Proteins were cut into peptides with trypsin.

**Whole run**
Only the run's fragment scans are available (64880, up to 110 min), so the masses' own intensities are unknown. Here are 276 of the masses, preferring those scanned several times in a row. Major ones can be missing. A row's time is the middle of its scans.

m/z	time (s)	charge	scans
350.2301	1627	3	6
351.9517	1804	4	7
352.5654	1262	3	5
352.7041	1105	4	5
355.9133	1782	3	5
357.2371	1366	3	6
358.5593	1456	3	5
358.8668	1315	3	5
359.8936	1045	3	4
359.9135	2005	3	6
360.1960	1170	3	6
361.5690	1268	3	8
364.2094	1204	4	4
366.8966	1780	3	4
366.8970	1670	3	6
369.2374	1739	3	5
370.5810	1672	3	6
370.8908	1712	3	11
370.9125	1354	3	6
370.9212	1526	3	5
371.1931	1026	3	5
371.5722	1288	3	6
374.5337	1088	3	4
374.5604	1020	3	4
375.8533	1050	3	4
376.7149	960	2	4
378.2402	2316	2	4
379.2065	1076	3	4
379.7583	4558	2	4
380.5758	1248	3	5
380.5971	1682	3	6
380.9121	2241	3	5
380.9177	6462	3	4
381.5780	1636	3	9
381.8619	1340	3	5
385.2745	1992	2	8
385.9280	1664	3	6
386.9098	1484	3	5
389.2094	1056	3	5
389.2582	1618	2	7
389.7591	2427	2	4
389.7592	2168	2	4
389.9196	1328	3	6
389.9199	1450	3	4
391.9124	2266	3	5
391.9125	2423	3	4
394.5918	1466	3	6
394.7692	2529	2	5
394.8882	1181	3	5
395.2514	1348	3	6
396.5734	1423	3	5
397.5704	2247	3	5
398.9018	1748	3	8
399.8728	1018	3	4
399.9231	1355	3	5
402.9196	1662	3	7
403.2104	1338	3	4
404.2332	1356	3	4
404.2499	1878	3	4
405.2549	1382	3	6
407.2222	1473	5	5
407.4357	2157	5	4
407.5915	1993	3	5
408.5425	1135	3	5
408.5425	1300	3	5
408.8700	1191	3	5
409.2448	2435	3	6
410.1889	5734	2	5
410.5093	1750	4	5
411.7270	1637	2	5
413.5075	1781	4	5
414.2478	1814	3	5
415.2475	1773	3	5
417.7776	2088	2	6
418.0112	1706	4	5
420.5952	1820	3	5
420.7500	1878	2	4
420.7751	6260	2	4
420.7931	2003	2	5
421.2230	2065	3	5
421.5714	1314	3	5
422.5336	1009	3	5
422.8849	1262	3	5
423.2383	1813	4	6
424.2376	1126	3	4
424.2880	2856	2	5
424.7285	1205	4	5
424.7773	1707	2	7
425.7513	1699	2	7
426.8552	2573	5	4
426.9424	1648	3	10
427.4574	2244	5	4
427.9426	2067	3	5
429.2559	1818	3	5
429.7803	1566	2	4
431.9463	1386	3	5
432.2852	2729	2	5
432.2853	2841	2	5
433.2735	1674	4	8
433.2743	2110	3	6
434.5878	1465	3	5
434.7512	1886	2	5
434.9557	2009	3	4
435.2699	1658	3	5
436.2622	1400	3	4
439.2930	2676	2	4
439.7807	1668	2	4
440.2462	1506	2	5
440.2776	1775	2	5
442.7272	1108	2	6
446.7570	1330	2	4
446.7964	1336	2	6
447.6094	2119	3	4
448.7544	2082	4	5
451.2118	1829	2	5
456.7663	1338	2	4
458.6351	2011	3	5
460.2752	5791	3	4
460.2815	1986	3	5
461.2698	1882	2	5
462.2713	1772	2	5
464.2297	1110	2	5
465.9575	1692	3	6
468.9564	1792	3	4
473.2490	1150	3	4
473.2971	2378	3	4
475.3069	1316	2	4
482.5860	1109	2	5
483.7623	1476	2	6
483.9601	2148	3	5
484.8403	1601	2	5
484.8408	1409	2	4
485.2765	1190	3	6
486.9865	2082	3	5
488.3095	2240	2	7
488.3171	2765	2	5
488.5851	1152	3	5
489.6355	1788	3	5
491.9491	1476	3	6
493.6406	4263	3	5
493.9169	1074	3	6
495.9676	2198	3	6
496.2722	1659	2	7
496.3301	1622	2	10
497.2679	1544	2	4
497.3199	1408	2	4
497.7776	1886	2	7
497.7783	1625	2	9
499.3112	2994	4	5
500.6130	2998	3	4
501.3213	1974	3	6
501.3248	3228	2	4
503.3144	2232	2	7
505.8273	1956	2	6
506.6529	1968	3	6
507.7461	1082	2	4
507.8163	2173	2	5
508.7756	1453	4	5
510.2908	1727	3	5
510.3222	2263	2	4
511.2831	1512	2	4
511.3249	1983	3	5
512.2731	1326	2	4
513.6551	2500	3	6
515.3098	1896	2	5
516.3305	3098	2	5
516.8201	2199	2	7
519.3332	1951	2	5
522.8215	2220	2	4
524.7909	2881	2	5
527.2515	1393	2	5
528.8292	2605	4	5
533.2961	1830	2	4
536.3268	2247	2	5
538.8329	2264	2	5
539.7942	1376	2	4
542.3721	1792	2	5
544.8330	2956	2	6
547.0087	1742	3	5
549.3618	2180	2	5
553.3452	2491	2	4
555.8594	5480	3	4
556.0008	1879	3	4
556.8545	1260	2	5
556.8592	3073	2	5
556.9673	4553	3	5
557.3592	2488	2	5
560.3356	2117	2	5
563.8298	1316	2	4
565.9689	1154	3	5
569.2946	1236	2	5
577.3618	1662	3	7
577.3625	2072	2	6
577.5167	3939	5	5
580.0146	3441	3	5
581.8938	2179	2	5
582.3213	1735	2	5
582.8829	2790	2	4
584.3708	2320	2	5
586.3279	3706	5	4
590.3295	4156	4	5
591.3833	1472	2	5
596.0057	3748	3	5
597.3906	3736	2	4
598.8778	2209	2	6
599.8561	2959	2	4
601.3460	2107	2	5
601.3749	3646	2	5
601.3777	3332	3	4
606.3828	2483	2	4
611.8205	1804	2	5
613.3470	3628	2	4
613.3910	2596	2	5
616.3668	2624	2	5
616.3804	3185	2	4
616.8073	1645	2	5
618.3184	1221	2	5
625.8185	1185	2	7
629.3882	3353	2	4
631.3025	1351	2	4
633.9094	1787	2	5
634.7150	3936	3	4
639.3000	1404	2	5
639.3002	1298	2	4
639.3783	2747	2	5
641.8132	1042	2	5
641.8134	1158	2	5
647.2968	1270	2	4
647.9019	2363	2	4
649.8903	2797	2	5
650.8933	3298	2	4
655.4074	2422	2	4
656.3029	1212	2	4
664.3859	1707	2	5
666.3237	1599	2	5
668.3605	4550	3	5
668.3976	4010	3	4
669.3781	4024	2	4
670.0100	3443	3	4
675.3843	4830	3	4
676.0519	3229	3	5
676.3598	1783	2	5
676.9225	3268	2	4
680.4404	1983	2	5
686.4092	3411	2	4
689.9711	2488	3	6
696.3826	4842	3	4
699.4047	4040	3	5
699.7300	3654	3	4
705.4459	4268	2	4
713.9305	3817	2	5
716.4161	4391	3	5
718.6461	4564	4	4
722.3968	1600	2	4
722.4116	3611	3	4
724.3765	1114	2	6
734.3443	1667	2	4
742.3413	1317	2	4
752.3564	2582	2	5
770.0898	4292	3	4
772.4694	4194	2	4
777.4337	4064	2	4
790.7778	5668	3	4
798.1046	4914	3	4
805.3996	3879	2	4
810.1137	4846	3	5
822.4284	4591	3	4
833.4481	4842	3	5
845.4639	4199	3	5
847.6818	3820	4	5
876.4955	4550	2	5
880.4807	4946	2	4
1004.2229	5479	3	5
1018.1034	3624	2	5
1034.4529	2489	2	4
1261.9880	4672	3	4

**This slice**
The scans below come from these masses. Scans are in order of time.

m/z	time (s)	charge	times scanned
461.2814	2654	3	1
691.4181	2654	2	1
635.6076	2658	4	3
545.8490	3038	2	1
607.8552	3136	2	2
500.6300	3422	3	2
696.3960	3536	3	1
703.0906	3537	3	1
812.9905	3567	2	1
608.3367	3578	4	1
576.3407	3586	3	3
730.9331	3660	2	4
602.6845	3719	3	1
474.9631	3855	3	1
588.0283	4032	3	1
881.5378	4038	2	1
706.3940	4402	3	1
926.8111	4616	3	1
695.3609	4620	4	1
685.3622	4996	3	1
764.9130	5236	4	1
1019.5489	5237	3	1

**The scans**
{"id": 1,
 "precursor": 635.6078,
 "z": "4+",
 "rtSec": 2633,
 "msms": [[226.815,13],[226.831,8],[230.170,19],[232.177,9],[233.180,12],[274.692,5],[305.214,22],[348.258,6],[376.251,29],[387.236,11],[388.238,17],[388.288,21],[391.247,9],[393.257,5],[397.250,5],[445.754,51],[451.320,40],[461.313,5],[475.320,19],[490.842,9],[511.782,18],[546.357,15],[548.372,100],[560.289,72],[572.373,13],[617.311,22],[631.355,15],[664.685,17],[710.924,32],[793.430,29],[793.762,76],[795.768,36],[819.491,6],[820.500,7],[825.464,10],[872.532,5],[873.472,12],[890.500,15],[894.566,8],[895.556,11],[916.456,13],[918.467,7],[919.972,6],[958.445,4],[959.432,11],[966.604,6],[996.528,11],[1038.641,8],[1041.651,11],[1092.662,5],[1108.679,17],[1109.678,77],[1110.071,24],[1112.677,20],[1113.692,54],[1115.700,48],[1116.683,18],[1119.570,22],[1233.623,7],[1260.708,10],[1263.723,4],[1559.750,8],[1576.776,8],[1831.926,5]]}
ID: [TMTpro]-RVTNDNN[Deamidated]NYYK[TMTpro]PK[TMTpro]
Confidence in the match: 90%
Alternative assignments: [TMTpro]-RVTNDN[Deamidated]NNYYK[TMTpro]PK[TMTpro] (confidence 10%)
The fragments leave the site open.
Fragment annotation for the first candidate: 548.372 is y2, 560.289 is b7++, 445.754 is b5++, 451.320 is y1, 710.924 is y6++, 1119.570 is b7, 305.214 is cleaved tag, 617.311 is b8++, 388.238 is b4++, 664.685 is b11+++, 631.355 is p-NH3++++, 890.500 is b5, 572.373 is y4++, 873.472 is b5-NH3, 996.528 is b11++, 825.464 is y8++, 490.842 is y3++, 1559.750 is b10, 1233.623 is b8, 461.313 is b1, 274.692 is y2++

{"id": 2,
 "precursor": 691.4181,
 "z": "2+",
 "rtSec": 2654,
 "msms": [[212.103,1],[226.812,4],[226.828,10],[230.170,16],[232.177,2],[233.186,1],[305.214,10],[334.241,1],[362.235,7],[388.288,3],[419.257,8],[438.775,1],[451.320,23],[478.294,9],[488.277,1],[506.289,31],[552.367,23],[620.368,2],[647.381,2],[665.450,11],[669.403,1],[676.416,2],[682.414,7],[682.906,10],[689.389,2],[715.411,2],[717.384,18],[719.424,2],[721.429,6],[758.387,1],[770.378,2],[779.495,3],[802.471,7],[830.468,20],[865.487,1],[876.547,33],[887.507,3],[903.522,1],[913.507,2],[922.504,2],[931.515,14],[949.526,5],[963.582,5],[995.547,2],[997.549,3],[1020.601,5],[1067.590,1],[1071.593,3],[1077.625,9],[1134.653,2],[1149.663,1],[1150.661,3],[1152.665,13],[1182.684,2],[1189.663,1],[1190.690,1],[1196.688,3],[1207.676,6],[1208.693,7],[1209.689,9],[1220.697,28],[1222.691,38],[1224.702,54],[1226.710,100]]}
ID: [TMTpro]-GGSPNLTK[TMTpro]
Confidence in the match: 99%
Fragment annotation: 876.547 is y5, 506.289 is b3, 451.320 is y1, 552.367 is y2, 830.468 is b6, 717.384 is b5, 931.515 is b7, 665.450 is y3, 305.214 is cleaved tag, 682.906 is p-NH3++, 478.294 is a3, 419.257 is b2, 682.414 is p-H2O++, 362.235 is b1, 802.471 is a6, 1020.601 is y7, 963.582 is y6, 779.495 is y4, 689.389 is a5, 913.507 is b7-H2O, 903.522 is a7, 438.775 is y5++, 334.241 is a1, 488.277 is b3-H2O

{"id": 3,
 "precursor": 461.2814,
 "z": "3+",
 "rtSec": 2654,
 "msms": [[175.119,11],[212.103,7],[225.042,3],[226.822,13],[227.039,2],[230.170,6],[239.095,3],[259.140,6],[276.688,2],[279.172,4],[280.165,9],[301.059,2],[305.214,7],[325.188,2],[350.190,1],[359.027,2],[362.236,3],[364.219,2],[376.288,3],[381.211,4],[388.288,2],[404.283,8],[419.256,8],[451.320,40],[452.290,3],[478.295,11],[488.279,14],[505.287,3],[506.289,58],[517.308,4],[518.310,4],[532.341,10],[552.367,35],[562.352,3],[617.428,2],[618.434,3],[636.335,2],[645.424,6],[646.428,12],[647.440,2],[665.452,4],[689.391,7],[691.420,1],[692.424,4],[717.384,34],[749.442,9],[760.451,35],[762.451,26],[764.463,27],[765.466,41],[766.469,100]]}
The same neutral mass as scan 2, at another charge and at about the same time. Recurring here: scan 2's b1, b2, b3, b5, y1, y2 and y3.
ID: [TMTpro]-GGSPNLTK[TMTpro]
Confidence in the match: 99%
Fragment annotation: 506.289 is b3, 451.320 is y1, 552.367 is y2, 717.384 is b5, 488.279 is b3-H2O, 478.295 is a3, 419.256 is b2, 689.391 is a5, 305.214 is cleaved tag, 665.452 is y3, 362.236 is b1, 276.688 is y2++, 325.188 is internal PNL, 647.440 is y3-H2O, 691.420 is p++

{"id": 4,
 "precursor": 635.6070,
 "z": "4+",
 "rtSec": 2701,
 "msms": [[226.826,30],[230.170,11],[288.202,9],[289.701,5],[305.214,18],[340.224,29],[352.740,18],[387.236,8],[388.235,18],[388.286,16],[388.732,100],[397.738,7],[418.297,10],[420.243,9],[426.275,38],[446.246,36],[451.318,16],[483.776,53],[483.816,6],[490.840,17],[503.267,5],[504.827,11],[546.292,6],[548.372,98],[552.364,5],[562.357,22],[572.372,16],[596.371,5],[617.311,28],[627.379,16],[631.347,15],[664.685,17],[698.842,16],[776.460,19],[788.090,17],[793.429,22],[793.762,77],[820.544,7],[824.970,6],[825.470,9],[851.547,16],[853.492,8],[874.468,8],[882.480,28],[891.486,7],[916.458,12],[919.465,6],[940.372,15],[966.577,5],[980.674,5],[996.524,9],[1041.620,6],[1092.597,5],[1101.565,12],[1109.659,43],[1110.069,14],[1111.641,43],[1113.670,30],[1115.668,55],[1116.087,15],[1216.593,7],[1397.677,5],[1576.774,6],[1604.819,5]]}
Same precursor as scan 1. A modification may sit on another residue here, which would move the fragments between the two sites. Shared peaks include that scan's b8++, b11++, b11+++, y1, y2, y3++ and y4++.
ID: [TMTpro]-RVTN[Deamidated]DNNNYYK[TMTpro]PK[TMTpro]
Confidence in the match: 98%
Fragment annotation: 388.732 is b4++, 548.372 is y2, 446.246 is b5++, 882.480 is y9++, 617.311 is b8++, 776.460 is b4, 305.214 is cleaved tag, 664.685 is b11+++, 490.840 is y3++, 572.372 is y4++, 698.842 is b9++, 451.318 is y1, 631.347 is p-NH3++++, 1101.565 is b7-H2O, 996.524 is b11++, 825.470 is y8++ isotope, 1216.593 is b8-NH3, 891.486 is b5, 824.970 is y8++, 980.674 is y3, 503.267 is b6++

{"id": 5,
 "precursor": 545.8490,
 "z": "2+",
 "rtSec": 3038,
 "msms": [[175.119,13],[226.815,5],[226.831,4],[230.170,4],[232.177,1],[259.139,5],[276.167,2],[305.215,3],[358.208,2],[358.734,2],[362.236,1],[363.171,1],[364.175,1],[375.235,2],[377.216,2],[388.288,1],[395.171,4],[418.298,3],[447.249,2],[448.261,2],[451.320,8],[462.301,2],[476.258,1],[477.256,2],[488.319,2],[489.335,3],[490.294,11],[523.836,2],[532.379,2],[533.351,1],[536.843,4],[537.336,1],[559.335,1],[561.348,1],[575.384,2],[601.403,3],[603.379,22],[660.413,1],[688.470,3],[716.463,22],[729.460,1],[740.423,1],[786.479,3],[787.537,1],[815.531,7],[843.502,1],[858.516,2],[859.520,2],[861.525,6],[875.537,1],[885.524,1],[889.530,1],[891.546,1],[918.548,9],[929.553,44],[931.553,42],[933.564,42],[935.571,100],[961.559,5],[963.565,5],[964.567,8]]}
ID: [TMTpro]-GQLLVTR
Confidence in the match: 99%
Fragment annotation: 603.379 is b3, 716.463 is b4, 175.119 is y1, 490.294 is b2, 815.531 is b5, 259.139 is y2-NH3, 536.843 is p-H2O++, 601.403 is y5, 688.470 is a4, 305.215 is cleaved tag, 575.384 is a3, 358.208 is y3-NH3, 375.235 is y3, 488.319 is y4, 276.167 is y2, 462.301 is a2, 729.460 is y6, 362.236 is b1, 537.336 is p-NH3++, 787.537 is a5

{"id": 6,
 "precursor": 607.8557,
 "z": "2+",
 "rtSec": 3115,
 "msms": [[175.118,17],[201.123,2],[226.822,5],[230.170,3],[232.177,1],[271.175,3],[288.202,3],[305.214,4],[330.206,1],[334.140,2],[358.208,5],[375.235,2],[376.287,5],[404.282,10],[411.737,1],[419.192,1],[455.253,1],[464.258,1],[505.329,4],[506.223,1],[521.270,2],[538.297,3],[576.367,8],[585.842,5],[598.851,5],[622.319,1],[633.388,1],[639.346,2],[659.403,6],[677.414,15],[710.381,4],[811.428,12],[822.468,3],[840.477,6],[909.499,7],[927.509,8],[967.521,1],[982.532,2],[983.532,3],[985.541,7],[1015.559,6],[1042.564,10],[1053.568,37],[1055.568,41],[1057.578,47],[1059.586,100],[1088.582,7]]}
ID: [TMTpro]-VTATYSLR
Confidence in the match: 99%
Fragment annotation: 175.118 is y1, 677.414 is b4, 811.428 is y7, 404.282 is b1, 927.509 is b6, 576.367 is b3, 909.499 is b6-H2O, 659.403 is b4-H2O, 840.477 is b5, 598.851 is p-H2O++, 358.208 is y3-NH3, 376.287 is a1, 305.214 is cleaved tag, 710.381 is y6, 505.329 is b2, 271.175 is y2-NH3, 288.202 is y2, 822.468 is b5-H2O, 538.297 is y4, 639.346 is y5, 521.270 is y4-NH3, 375.235 is y3, 622.319 is y5-NH3

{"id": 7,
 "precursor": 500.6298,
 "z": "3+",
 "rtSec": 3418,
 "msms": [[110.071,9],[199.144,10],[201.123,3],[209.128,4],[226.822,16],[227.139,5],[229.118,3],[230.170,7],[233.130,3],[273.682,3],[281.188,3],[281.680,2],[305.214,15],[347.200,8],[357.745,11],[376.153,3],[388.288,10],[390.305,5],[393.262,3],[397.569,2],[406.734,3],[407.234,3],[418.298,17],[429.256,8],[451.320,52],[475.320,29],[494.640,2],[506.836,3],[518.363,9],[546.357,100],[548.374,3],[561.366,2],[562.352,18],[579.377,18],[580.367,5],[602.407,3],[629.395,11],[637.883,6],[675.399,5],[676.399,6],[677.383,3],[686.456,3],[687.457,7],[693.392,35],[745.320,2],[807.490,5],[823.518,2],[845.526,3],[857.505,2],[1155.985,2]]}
ID: [TMTpro]-LGAM[Oxidation]LDQK[TMTpro]
Confidence in the match: 99%
Fragment annotation: 546.357 is b3, 451.320 is y1, 693.392 is b4, 475.320 is b2, 579.377 is y2, 562.352 is y2-NH3, 418.298 is b1, 305.214 is cleaved tag, 629.395 is b4-CH4SO, 518.363 is a3, 676.399 is y3-H2O, 390.305 is a1, 807.490 is y4, 677.383 is y3-NH3, 376.153 is internal M[Oxidation]LD, 201.123 is internal LD-CO, 229.118 is internal LD, 857.505 is b6-CH4SO, 561.366 is y2-H2O, 281.680 is y2-NH3++

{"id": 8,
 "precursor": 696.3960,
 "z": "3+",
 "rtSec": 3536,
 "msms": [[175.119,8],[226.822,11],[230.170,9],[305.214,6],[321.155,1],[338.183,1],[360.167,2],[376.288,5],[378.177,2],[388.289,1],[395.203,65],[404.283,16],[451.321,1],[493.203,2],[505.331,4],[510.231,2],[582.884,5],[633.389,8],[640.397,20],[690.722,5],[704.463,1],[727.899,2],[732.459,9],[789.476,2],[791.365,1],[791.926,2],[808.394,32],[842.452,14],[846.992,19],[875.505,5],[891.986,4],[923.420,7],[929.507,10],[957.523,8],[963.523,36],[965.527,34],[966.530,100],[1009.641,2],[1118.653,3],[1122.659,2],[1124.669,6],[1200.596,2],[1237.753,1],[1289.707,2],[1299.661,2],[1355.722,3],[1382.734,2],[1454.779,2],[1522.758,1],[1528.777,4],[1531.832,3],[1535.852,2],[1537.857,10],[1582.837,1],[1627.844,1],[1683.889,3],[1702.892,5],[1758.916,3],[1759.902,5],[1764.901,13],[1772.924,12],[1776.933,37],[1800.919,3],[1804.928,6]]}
ID: [TMTpro]-VTQVK[TMTpro]DLANDGYR
Confidence in the match: 99%
Fragment annotation: 395.203 is y3, 808.394 is y7, 640.397 is b6++, 846.992 is b10++, 404.283 is b1, 842.452 is y12++, 732.459 is b4, 175.119 is y1, 633.389 is b3, 923.420 is y8, 305.214 is cleaved tag, 582.884 is b5++, 376.288 is a1, 875.505 is b11++, 690.722 is p-NH3+++, 505.331 is b2, 1683.889 is y12, 1355.722 is y9, 727.899 is y10++, 493.203 is y4-NH3, 789.476 is b9++, 510.231 is y4, 1454.779 is y10, 378.177 is y3-NH3, 791.926 is y11++, 338.183 is y2, 321.155 is y2-NH3, 1582.837 is y11, 791.365 is y7-NH3, 704.463 is a4

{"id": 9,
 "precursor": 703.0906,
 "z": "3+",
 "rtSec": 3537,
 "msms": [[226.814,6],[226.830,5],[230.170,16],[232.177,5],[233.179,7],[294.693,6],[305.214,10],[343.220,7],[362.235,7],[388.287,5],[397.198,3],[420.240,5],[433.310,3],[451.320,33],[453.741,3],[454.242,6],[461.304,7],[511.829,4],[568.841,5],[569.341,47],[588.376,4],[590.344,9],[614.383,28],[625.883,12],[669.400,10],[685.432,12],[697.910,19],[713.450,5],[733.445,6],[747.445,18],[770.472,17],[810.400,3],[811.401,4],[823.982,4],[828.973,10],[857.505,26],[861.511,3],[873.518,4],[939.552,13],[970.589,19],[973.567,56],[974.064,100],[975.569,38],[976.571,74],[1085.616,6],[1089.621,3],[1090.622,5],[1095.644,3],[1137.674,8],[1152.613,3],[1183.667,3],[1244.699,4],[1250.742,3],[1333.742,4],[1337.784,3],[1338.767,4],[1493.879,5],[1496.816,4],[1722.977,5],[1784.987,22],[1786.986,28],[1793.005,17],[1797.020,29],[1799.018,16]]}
ID: [TMTpro]-GVEK[TMTpro]DISGVYK[TMTpro]
Confidence in the match: 99%
Fragment annotation: 569.341 is b5++, 451.320 is y1, 614.383 is y2, 857.505 is y5, 970.589 is y6, 697.910 is b8++, 747.445 is b9++, 770.472 is y4, 625.883 is b6++, 305.214 is cleaved tag, 669.400 is b7++, 828.973 is b10++, 590.344 is b3, 1137.674 is b5, 461.304 is b2, 362.235 is b1, 1085.616 is y7, 713.450 is y3, 1493.879 is b9, 873.518 is y10++, 823.982 is y9++, 511.829 is b4++, 433.310 is a2, 1337.784 is b7

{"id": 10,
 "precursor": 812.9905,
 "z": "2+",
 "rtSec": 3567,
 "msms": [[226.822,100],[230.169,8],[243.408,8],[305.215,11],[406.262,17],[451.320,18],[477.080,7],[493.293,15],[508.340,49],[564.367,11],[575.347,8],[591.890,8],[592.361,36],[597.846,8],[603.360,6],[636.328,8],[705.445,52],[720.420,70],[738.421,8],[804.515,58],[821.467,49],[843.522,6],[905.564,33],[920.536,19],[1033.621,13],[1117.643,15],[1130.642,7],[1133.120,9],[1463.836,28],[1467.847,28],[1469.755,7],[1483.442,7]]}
ID: [TMTpro]-TSVLVTPDGK[TMTpro]
Confidence in the match: 99%
Fragment annotation: 720.420 is y4, 804.515 is b5, 705.445 is b4, 508.340 is y2, 821.467 is y5, 592.361 is b3, 905.564 is b6, 920.536 is y6, 451.320 is y1, 406.262 is b1, 493.293 is b2, 1117.643 is b8, 1033.621 is y7, 305.215 is cleaved tag, 564.367 is a3

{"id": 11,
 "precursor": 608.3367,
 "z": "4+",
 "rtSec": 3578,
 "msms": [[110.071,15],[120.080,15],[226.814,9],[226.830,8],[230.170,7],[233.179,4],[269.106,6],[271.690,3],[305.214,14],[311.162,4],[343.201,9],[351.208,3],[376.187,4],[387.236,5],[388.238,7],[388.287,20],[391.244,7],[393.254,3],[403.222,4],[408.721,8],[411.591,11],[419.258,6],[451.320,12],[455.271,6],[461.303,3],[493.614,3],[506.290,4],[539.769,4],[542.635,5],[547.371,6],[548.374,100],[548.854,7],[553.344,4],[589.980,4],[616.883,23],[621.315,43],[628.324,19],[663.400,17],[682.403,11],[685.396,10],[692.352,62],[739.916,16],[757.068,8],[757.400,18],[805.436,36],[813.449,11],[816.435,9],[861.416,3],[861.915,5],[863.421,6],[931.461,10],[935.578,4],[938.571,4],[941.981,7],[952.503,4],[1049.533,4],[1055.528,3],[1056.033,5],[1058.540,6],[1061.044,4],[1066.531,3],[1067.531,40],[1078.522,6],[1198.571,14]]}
ID: [TMTpro]-NSDALFDMHK[TMTpro]DPK[TMTpro]
Confidence in the match: 99%
Fragment annotation: 548.374 is y2, 692.352 is b4, 621.315 is b3, 1067.531 is b7, 805.436 is b5, 616.883 is y5++, 628.324 is b11+++, 663.400 is y3, 739.916 is y7++, 110.071 is imm(H), 120.080 is imm(F), 305.214 is cleaved tag, 1198.571 is b8, 451.320 is y1, 813.449 is y8++, 411.591 is y5+++, 682.403 is y6++, 685.396 is internal HK[TMTpro]D, 816.435 is internal DMHK[TMTpro], 941.981 is b11++, 455.271 is y6+++, 269.106 is internal MH, 419.258 is b1, 542.635 is y8+++, 952.503 is b6, 589.980 is b10+++, 506.290 is b2, 376.187 is internal LFD, 493.614 is y7+++

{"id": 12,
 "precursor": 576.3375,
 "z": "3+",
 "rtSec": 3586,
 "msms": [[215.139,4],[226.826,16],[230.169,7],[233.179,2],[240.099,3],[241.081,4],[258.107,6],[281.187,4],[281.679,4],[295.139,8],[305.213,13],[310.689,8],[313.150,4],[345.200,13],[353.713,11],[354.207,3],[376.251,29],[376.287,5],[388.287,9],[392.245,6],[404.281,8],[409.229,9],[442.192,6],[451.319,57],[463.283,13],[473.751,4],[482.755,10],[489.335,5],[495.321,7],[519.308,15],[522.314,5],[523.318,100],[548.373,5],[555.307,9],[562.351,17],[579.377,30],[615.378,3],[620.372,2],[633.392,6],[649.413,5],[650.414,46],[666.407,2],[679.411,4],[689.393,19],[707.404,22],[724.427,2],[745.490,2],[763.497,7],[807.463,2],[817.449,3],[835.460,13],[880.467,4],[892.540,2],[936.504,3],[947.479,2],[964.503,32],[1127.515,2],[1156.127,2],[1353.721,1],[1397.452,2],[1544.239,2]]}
ID: [TMTpro]-AFPSQEIAQK[TMTpro]
Confidence in the match: 99%
Fragment annotation: 523.318 is b2, 451.319 is y1, 650.414 is y3, 964.503 is b6, 579.377 is y2, 376.251 is b1, 707.404 is b4, 689.393 is b4-H2O, 562.351 is y2-NH3, 835.460 is b5, 305.213 is cleaved tag, 295.139 is internal PSQ-H2O, 495.321 is a2, 763.497 is y4, 258.107 is internal QE, 633.392 is y3-NH3, 442.192 is internal PSQE, 313.150 is internal PSQ, 281.679 is y2-NH3++, 679.411 is a4, 817.449 is b5-H2O, 240.099 is internal QE-H2O, 936.504 is a6, 892.540 is y5, 620.372 is b3, 807.463 is a5, 947.479 is b6-NH3, 745.490 is y4-H2O

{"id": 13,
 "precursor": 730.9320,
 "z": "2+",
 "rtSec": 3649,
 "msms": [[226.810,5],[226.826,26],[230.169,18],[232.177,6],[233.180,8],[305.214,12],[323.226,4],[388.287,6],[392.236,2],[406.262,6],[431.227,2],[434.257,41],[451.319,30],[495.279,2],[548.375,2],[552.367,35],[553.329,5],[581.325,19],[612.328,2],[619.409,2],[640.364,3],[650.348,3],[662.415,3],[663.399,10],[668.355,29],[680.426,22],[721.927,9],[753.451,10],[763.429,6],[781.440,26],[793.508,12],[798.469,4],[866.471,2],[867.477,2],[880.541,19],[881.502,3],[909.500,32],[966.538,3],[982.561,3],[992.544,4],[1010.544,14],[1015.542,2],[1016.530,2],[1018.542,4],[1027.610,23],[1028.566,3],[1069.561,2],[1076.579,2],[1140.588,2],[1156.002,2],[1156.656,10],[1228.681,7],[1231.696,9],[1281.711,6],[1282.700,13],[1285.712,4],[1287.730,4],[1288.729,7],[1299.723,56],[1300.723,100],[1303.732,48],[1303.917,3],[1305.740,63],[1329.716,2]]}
ID: [TMTpro]-EFSLQTK[TMTpro]
Confidence in the match: 99%
Fragment annotation: 434.257 is b1, 552.367 is y2, 909.500 is b5, 451.319 is y1, 668.355 is b3, 781.440 is b4, 1027.610 is y6, 680.426 is y3, 581.325 is b2, 880.541 is y5, 1010.544 is b6, 305.214 is cleaved tag, 793.508 is y4, 663.399 is y3-NH3, 721.927 is p-H2O++, 763.429 is b4-H2O, 406.262 is a1, 553.329 is a2, 992.544 is b6-H2O, 650.348 is b3-H2O, 662.415 is y3-H2O, 640.364 is a3, 881.502 is a5

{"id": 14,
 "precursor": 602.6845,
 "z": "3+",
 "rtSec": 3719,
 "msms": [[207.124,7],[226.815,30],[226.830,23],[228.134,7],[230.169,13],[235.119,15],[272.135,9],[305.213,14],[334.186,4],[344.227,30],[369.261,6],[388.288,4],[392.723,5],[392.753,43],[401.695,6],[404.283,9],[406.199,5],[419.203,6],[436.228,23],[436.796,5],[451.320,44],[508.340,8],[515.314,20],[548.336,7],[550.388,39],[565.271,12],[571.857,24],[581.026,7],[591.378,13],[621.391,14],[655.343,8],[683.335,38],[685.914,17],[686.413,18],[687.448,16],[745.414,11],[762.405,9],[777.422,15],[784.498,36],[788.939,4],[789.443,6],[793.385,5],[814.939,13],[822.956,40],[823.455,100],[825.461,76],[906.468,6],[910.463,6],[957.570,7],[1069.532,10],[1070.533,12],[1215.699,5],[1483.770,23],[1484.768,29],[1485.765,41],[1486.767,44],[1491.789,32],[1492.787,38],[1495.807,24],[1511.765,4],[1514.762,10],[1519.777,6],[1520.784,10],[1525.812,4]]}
ID: [TMTpro]-K[TMTpro]YEIVEFNR
Confidence in the match: 90%
Fragment annotation: 571.857 is b4++, 436.228 is y3, 515.314 is b3++, 686.413 is b6++ isotope, 685.914 is b6++, 777.422 is y6, 621.391 is b5++, 305.213 is cleaved tag, 565.271 is y4, 1070.533 is y8 isotope, 1069.532 is y8, 272.135 is y2-NH3, 369.261 is b1++, 419.203 is y3-NH3, 906.468 is y7

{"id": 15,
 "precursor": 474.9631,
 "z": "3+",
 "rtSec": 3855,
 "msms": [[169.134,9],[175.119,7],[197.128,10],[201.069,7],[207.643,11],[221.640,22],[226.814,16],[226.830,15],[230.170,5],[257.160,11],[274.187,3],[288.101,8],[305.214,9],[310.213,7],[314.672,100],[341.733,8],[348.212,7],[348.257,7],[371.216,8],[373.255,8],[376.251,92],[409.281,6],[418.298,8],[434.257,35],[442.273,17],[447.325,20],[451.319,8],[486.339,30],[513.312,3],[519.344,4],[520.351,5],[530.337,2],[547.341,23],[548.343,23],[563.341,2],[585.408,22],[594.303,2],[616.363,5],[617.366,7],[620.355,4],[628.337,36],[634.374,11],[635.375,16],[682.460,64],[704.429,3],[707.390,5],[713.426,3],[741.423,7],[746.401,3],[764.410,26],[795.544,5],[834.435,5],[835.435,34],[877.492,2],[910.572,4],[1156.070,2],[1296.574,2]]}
ID: [TMTpro]-HAN[Deamidated]LPVLVVR
Confidence in the match: 99%
Fragment annotation: 314.672 is b3++, 682.460 is y6, 628.337 is b3, 486.339 is y4, 585.408 is y5, 221.640 is b1++, 442.273 is b1, 257.160 is b2++, 197.128 is internal PV, 305.214 is cleaved tag, 169.134 is internal PV-CO, 373.255 is y3, 341.733 is y6++, 371.216 is b4++, 310.213 is internal LPV, 741.423 is b4, 175.119 is y1, 409.281 is internal PVLV, 795.544 is y7, 910.572 is y8, 513.312 is b2, 274.187 is y2, 713.426 is a4

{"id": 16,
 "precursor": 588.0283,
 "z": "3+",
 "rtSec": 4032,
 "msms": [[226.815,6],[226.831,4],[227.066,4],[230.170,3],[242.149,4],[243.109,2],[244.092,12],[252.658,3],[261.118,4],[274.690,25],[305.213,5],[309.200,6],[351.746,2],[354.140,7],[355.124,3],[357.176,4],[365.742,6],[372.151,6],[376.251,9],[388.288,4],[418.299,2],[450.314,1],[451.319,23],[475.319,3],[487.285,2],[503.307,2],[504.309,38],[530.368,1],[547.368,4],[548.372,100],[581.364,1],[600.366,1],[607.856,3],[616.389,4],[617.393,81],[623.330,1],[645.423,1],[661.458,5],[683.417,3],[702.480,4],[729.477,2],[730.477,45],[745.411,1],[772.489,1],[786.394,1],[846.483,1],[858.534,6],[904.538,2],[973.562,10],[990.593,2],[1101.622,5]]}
ID: [TMTpro]-AQLIQDQLPK[TMTpro]
Confidence in the match: 99%
Fragment annotation: 548.372 is y2, 617.393 is b3, 730.477 is b4, 504.309 is b2, 274.690 is y2++, 451.319 is y1, 244.092 is internal QD, 973.562 is b6, 376.251 is b1, 372.151 is internal QDQ, 858.534 is b5, 661.458 is y3, 1101.622 is b7, 305.213 is cleaved tag, 242.149 is internal QL, 702.480 is a4, 357.176 is internal IQD, 904.538 is y5, 487.285 is b2-NH3, 772.489 is y4-NH3, 600.366 is b3-NH3

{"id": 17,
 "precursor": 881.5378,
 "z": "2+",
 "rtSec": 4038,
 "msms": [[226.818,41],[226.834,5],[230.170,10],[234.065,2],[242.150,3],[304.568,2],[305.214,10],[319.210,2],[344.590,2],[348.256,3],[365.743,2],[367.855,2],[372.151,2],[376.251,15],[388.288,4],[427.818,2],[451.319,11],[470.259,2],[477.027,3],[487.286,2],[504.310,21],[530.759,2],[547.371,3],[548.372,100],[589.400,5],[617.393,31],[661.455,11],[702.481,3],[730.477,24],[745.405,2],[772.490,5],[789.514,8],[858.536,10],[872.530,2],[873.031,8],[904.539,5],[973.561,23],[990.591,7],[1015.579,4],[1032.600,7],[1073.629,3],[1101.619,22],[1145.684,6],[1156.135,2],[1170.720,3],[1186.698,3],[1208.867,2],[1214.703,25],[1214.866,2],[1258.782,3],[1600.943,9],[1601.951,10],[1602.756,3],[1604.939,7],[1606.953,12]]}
The same neutral mass as scan 16, at another charge and at about the same time. Shared peaks include scan 16's b4, b5, b6, b7, y1, y2, y3 and y5.
ID: [TMTpro]-AQLIQDQLPK[TMTpro]
Confidence in the match: 99%
Fragment annotation: 548.372 is y2, 617.393 is b3, 1214.703 is b8, 730.477 is b4, 973.561 is b6, 1101.619 is b7, 504.310 is b2, 376.251 is b1, 661.455 is y3, 451.319 is y1, 305.214 is cleaved tag, 858.536 is b5, 873.031 is p-NH3++, 789.514 is y4, 1032.600 is y6, 1145.684 is y7, 589.400 is a3, 772.490 is y4-NH3, 904.539 is y5, 1015.579 is y6-NH3, 348.256 is a1, 1073.629 is a7, 242.150 is internal QL, 702.481 is a4, 872.530 is p-H2O++, 487.286 is b2-NH3, 372.151 is internal QDQ, 470.259 is internal LIQD

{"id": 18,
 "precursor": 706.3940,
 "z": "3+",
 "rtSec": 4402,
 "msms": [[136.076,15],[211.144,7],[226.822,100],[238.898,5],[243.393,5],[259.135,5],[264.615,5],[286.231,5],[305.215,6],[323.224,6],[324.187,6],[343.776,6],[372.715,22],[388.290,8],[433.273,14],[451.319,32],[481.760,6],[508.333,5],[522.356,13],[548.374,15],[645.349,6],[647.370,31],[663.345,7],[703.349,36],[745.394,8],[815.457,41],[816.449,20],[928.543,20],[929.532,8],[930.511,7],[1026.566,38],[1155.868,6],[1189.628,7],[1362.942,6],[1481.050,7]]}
ID: [TMTpro]-QVDPAIYPLIGTQGQGR
Confidence in the match: 90%
Fragment annotation: 815.457 is b5, 1026.566 is y10, 703.349 is y7, 647.370 is b3, 928.543 is b6, 136.076 is imm(Y), 433.273 is b1, 1189.628 is y11, 305.215 is cleaved tag

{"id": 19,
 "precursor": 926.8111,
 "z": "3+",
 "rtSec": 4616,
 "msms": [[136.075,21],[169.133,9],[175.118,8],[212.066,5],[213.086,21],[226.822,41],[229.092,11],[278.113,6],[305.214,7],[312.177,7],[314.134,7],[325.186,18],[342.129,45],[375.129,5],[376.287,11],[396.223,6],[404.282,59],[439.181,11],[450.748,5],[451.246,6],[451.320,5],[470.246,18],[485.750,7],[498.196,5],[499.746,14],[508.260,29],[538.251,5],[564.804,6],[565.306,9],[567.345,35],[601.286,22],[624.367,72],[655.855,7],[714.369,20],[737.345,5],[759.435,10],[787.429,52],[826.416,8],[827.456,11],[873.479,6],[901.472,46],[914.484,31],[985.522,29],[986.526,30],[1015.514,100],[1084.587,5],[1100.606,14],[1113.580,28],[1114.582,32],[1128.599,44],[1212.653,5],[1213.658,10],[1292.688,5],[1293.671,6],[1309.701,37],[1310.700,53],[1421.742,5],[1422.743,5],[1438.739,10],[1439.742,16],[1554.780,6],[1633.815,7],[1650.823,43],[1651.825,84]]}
ID: [TMTpro]-VYGYNNIPDEPVQASLIMGTHR
Confidence in the match: 99%
Fragment annotation: 1015.514 is b6, 1651.825 is y15 isotope, 624.367 is b3, 404.282 is b1, 1310.700 is y12 isotope, 787.429 is b4, 901.472 is b5, 342.129 is internal PDE, 1128.599 is b7, 1650.823 is y15, 1309.701 is y12, 567.345 is b2, 1114.582 is y10 isotope, 914.484 is y8, 986.526 is y9 isotope, 985.522 is y9, 1113.580 is y10, 601.286 is y5, 213.086 is internal PD, 136.075 is imm(Y), 714.369 is y6, 470.246 is y4, 325.186 is internal NIP, 1439.742 is y13 isotope, 1100.606 is a7, 827.456 is y7, 229.092 is internal NN, 439.181 is internal PDEP, 376.287 is a1, 1438.739 is y13, 759.435 is a4, 175.118 is y1, 305.214 is cleaved tag, 312.177 is y2, 873.479 is a5, 396.223 is internal PVQA, 278.113 is internal YN, 538.251 is internal PDEPV, 1212.653 is y11, 498.196 is internal YGYN

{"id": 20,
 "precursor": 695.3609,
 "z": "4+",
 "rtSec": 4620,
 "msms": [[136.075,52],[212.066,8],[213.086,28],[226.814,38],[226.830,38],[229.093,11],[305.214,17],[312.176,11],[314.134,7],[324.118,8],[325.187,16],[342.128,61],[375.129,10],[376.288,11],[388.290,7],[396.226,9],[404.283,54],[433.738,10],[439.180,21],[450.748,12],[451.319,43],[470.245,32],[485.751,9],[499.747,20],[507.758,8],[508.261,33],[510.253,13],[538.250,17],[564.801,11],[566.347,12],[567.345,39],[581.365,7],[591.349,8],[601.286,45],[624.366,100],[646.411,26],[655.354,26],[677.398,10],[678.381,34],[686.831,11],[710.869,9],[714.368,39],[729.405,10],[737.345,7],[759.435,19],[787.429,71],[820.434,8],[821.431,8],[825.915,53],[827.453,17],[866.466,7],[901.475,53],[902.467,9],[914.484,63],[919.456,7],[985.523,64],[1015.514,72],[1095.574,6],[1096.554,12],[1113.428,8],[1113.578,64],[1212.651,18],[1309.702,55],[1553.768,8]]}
The same neutral mass as scan 19, at another charge and at about the same time. Shared peaks include scan 19's y5, y6, y7, y8, y9, y10, y11 and y12.
ID: [TMTpro]-VYGYNNIPDEPVQASLIMGTHR
Confidence in the match: 99%
Fragment annotation: 624.366 is b3, 1015.514 is b6, 787.429 is b4, 985.523 is y9, 1113.578 is y10, 914.484 is y8, 342.128 is internal PDE, 1309.702 is y12, 404.283 is b1, 825.915 is y15++, 901.475 is b5, 136.075 is imm(Y), 601.286 is y5, 567.345 is b2, 714.368 is y6, 470.245 is y4, 213.086 is internal PD, 655.354 is y12++, 439.180 is internal PDEP, 759.435 is a4, 1212.651 is y11, 305.214 is cleaved tag, 827.453 is y7, 538.250 is internal PDEPV, 325.187 is internal NIP, 1096.554 is y10-NH3, 376.288 is a1, 229.093 is internal NN, 312.176 is y2, 710.869 is y13-H2O++, 396.226 is internal PVQA, 324.118 is internal PDE-H2O, 1553.768 is y14, 1095.574 is y10-H2O

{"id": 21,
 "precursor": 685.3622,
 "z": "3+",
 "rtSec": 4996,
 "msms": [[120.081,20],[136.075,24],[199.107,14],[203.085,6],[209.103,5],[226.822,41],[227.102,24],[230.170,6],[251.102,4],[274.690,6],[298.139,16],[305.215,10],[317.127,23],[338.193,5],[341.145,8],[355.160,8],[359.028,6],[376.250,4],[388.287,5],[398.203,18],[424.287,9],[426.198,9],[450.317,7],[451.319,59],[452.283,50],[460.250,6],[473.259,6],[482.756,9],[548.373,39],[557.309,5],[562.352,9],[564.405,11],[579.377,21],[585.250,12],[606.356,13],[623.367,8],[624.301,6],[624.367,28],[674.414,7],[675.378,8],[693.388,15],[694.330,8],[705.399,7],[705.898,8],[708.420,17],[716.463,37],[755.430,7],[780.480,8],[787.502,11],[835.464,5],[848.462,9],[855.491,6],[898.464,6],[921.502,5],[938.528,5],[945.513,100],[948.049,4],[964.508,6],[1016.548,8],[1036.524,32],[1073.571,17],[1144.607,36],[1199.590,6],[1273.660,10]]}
ID: [TMTpro]-FPGSLDDYFEQK[TMTpro]
Confidence in the match: 99%
Fragment annotation: 451.319 is y1, 452.283 is b1, 1036.524 is b7, 136.075 is imm(Y), 579.377 is y2, 120.081 is imm(F), 708.420 is y3, 693.388 is b4, 606.356 is b3, 585.250 is internal PGSLDD, 305.215 is cleaved tag, 424.287 is a1, 562.352 is y2-NH3, 675.378 is b4-H2O, 855.491 is y4, 1199.590 is b8, 921.502 is b6

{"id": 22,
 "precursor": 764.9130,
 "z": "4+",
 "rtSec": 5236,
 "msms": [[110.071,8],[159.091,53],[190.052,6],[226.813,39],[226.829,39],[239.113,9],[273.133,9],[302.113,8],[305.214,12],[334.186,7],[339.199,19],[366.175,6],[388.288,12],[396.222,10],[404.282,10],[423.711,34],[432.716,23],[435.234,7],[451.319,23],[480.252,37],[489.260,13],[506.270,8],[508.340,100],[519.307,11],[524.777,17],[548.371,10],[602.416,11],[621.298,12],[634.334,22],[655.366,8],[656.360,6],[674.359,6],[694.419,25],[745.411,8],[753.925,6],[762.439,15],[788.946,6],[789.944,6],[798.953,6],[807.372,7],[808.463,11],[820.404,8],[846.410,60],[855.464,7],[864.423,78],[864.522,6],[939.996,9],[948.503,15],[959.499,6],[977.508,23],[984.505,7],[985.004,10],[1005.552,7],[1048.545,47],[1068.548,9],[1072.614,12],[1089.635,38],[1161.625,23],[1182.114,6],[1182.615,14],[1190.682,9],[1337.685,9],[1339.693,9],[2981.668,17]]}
ID: [TMTpro]-VDDETLALWDAPVHTPALNWGK[TMTpro]
Confidence in the match: 99%
Fragment annotation: 508.340 is y2, 864.423 is b5, 846.410 is b5-H2O, 159.091 is imm(W), 1048.545 is b7, 1089.635 is y7, 694.419 is y3, 451.319 is y1, 977.508 is b6, 1161.625 is b8, 634.334 is b3, 339.199 is y3-NH3++, 948.503 is y14++, 762.439 is y11++, 1182.615 is b19++ isotope, 1072.614 is y7-NH3, 305.214 is cleaved tag, 519.307 is b2, 808.463 is y4, 985.004 is b15++ isotope, 404.282 is b1, 396.222 is y4-NH3++, 1190.682 is y8, 239.113 is internal HT, 1068.548 is b17++, 939.996 is y14-NH3++, 110.071 is imm(H), 302.113 is internal WD, 655.366 is y9-H2O++, 334.186 is internal PVH, 435.234 is internal PVHT, 984.505 is b15++, 855.464 is y13++, 959.499 is b6-H2O, 1182.114 is b19++, 788.946 is y12-H2O++, 753.925 is y11-NH3++

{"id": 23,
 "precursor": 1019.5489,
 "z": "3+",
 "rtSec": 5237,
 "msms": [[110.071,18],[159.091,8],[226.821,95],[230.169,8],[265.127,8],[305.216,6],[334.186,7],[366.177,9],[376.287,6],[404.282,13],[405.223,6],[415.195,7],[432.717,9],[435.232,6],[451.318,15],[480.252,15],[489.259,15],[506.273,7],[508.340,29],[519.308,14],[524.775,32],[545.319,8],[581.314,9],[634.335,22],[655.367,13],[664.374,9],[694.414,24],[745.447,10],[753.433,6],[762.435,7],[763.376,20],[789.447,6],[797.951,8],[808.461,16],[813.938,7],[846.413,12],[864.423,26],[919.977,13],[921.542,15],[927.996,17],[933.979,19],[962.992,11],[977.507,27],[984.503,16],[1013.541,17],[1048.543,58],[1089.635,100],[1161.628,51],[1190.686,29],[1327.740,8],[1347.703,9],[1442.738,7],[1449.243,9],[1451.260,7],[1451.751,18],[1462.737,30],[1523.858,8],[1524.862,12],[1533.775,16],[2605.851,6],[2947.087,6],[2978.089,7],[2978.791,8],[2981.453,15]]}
Same neutral mass as scan 22, at another charge and at about the same time. Shared peaks include that scan's b15++, y1, y2, y3, y4, y7, y8 and y11++.
ID: [TMTpro]-VDDETLALWDAPVHTPALNWGK[TMTpro]
Confidence in the match: 99%
Fragment annotation: 1089.635 is y7, 1048.543 is b7, 1161.628 is b8, 1462.737 is b10, 1190.686 is y8, 508.340 is y2, 977.507 is b6, 864.423 is b5, 694.414 is y3, 634.335 is b3, 763.376 is b4, 933.979 is b14++, 110.071 is imm(H), 1013.541 is p-H2O+++, 984.503 is b15++, 808.461 is y4, 1533.775 is b11, 921.542 is y5, 451.318 is y1, 519.308 is b2, 655.367 is y9-H2O++, 404.282 is b1, 1524.862 is y11 isotope, 846.413 is b5-H2O, 664.374 is y9++, 1347.703 is b9, 797.951 is y12++, 159.091 is imm(W), 1327.740 is y9, 1523.858 is y11, 545.319 is y7++, 415.195 is internal LWD, 762.435 is y11++, 334.186 is internal PVH, 376.287 is a1, 305.216 is cleaved tag, 753.433 is y11-H2O++, 435.232 is internal PVHT, 405.223 is internal APVH

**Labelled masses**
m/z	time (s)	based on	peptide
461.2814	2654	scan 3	[TMTpro]-GGSPNLTK[TMTpro]
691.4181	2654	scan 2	[TMTpro]-GGSPNLTK[TMTpro]
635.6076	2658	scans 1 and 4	[TMTpro]-RVTN[Deamidated]DNNNYYK[TMTpro]PK[TMTpro]
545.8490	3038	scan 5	[TMTpro]-GQLLVTR
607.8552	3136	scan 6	[TMTpro]-VTATYSLR
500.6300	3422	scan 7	[TMTpro]-LGAM[Oxidation]LDQK[TMTpro]
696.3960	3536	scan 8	[TMTpro]-VTQVK[TMTpro]DLANDGYR
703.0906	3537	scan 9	[TMTpro]-GVEK[TMTpro]DISGVYK[TMTpro]
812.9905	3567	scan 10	[TMTpro]-TSVLVTPDGK[TMTpro]
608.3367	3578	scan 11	[TMTpro]-NSDALFDMHK[TMTpro]DPK[TMTpro]
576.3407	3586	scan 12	[TMTpro]-AFPSQEIAQK[TMTpro]
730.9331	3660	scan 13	[TMTpro]-EFSLQTK[TMTpro]
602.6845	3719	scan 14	[TMTpro]-K[TMTpro]YEIVEFNR
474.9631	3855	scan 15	[TMTpro]-HAN[Deamidated]LPVLVVR
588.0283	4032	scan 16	[TMTpro]-AQLIQDQLPK[TMTpro]
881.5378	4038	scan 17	[TMTpro]-AQLIQDQLPK[TMTpro]
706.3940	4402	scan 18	[TMTpro]-QVDPAIYPLIGTQGQGR
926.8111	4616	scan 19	[TMTpro]-VYGYNNIPDEPVQASLIMGTHR
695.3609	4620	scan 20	[TMTpro]-VYGYNNIPDEPVQASLIMGTHR
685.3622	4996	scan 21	[TMTpro]-FPGSLDDYFEQK[TMTpro]
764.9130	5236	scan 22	[TMTpro]-VDDETLALWDAPVHTPALNWGK[TMTpro]
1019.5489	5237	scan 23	[TMTpro]-VDDETLALWDAPVHTPALNWGK[TMTpro]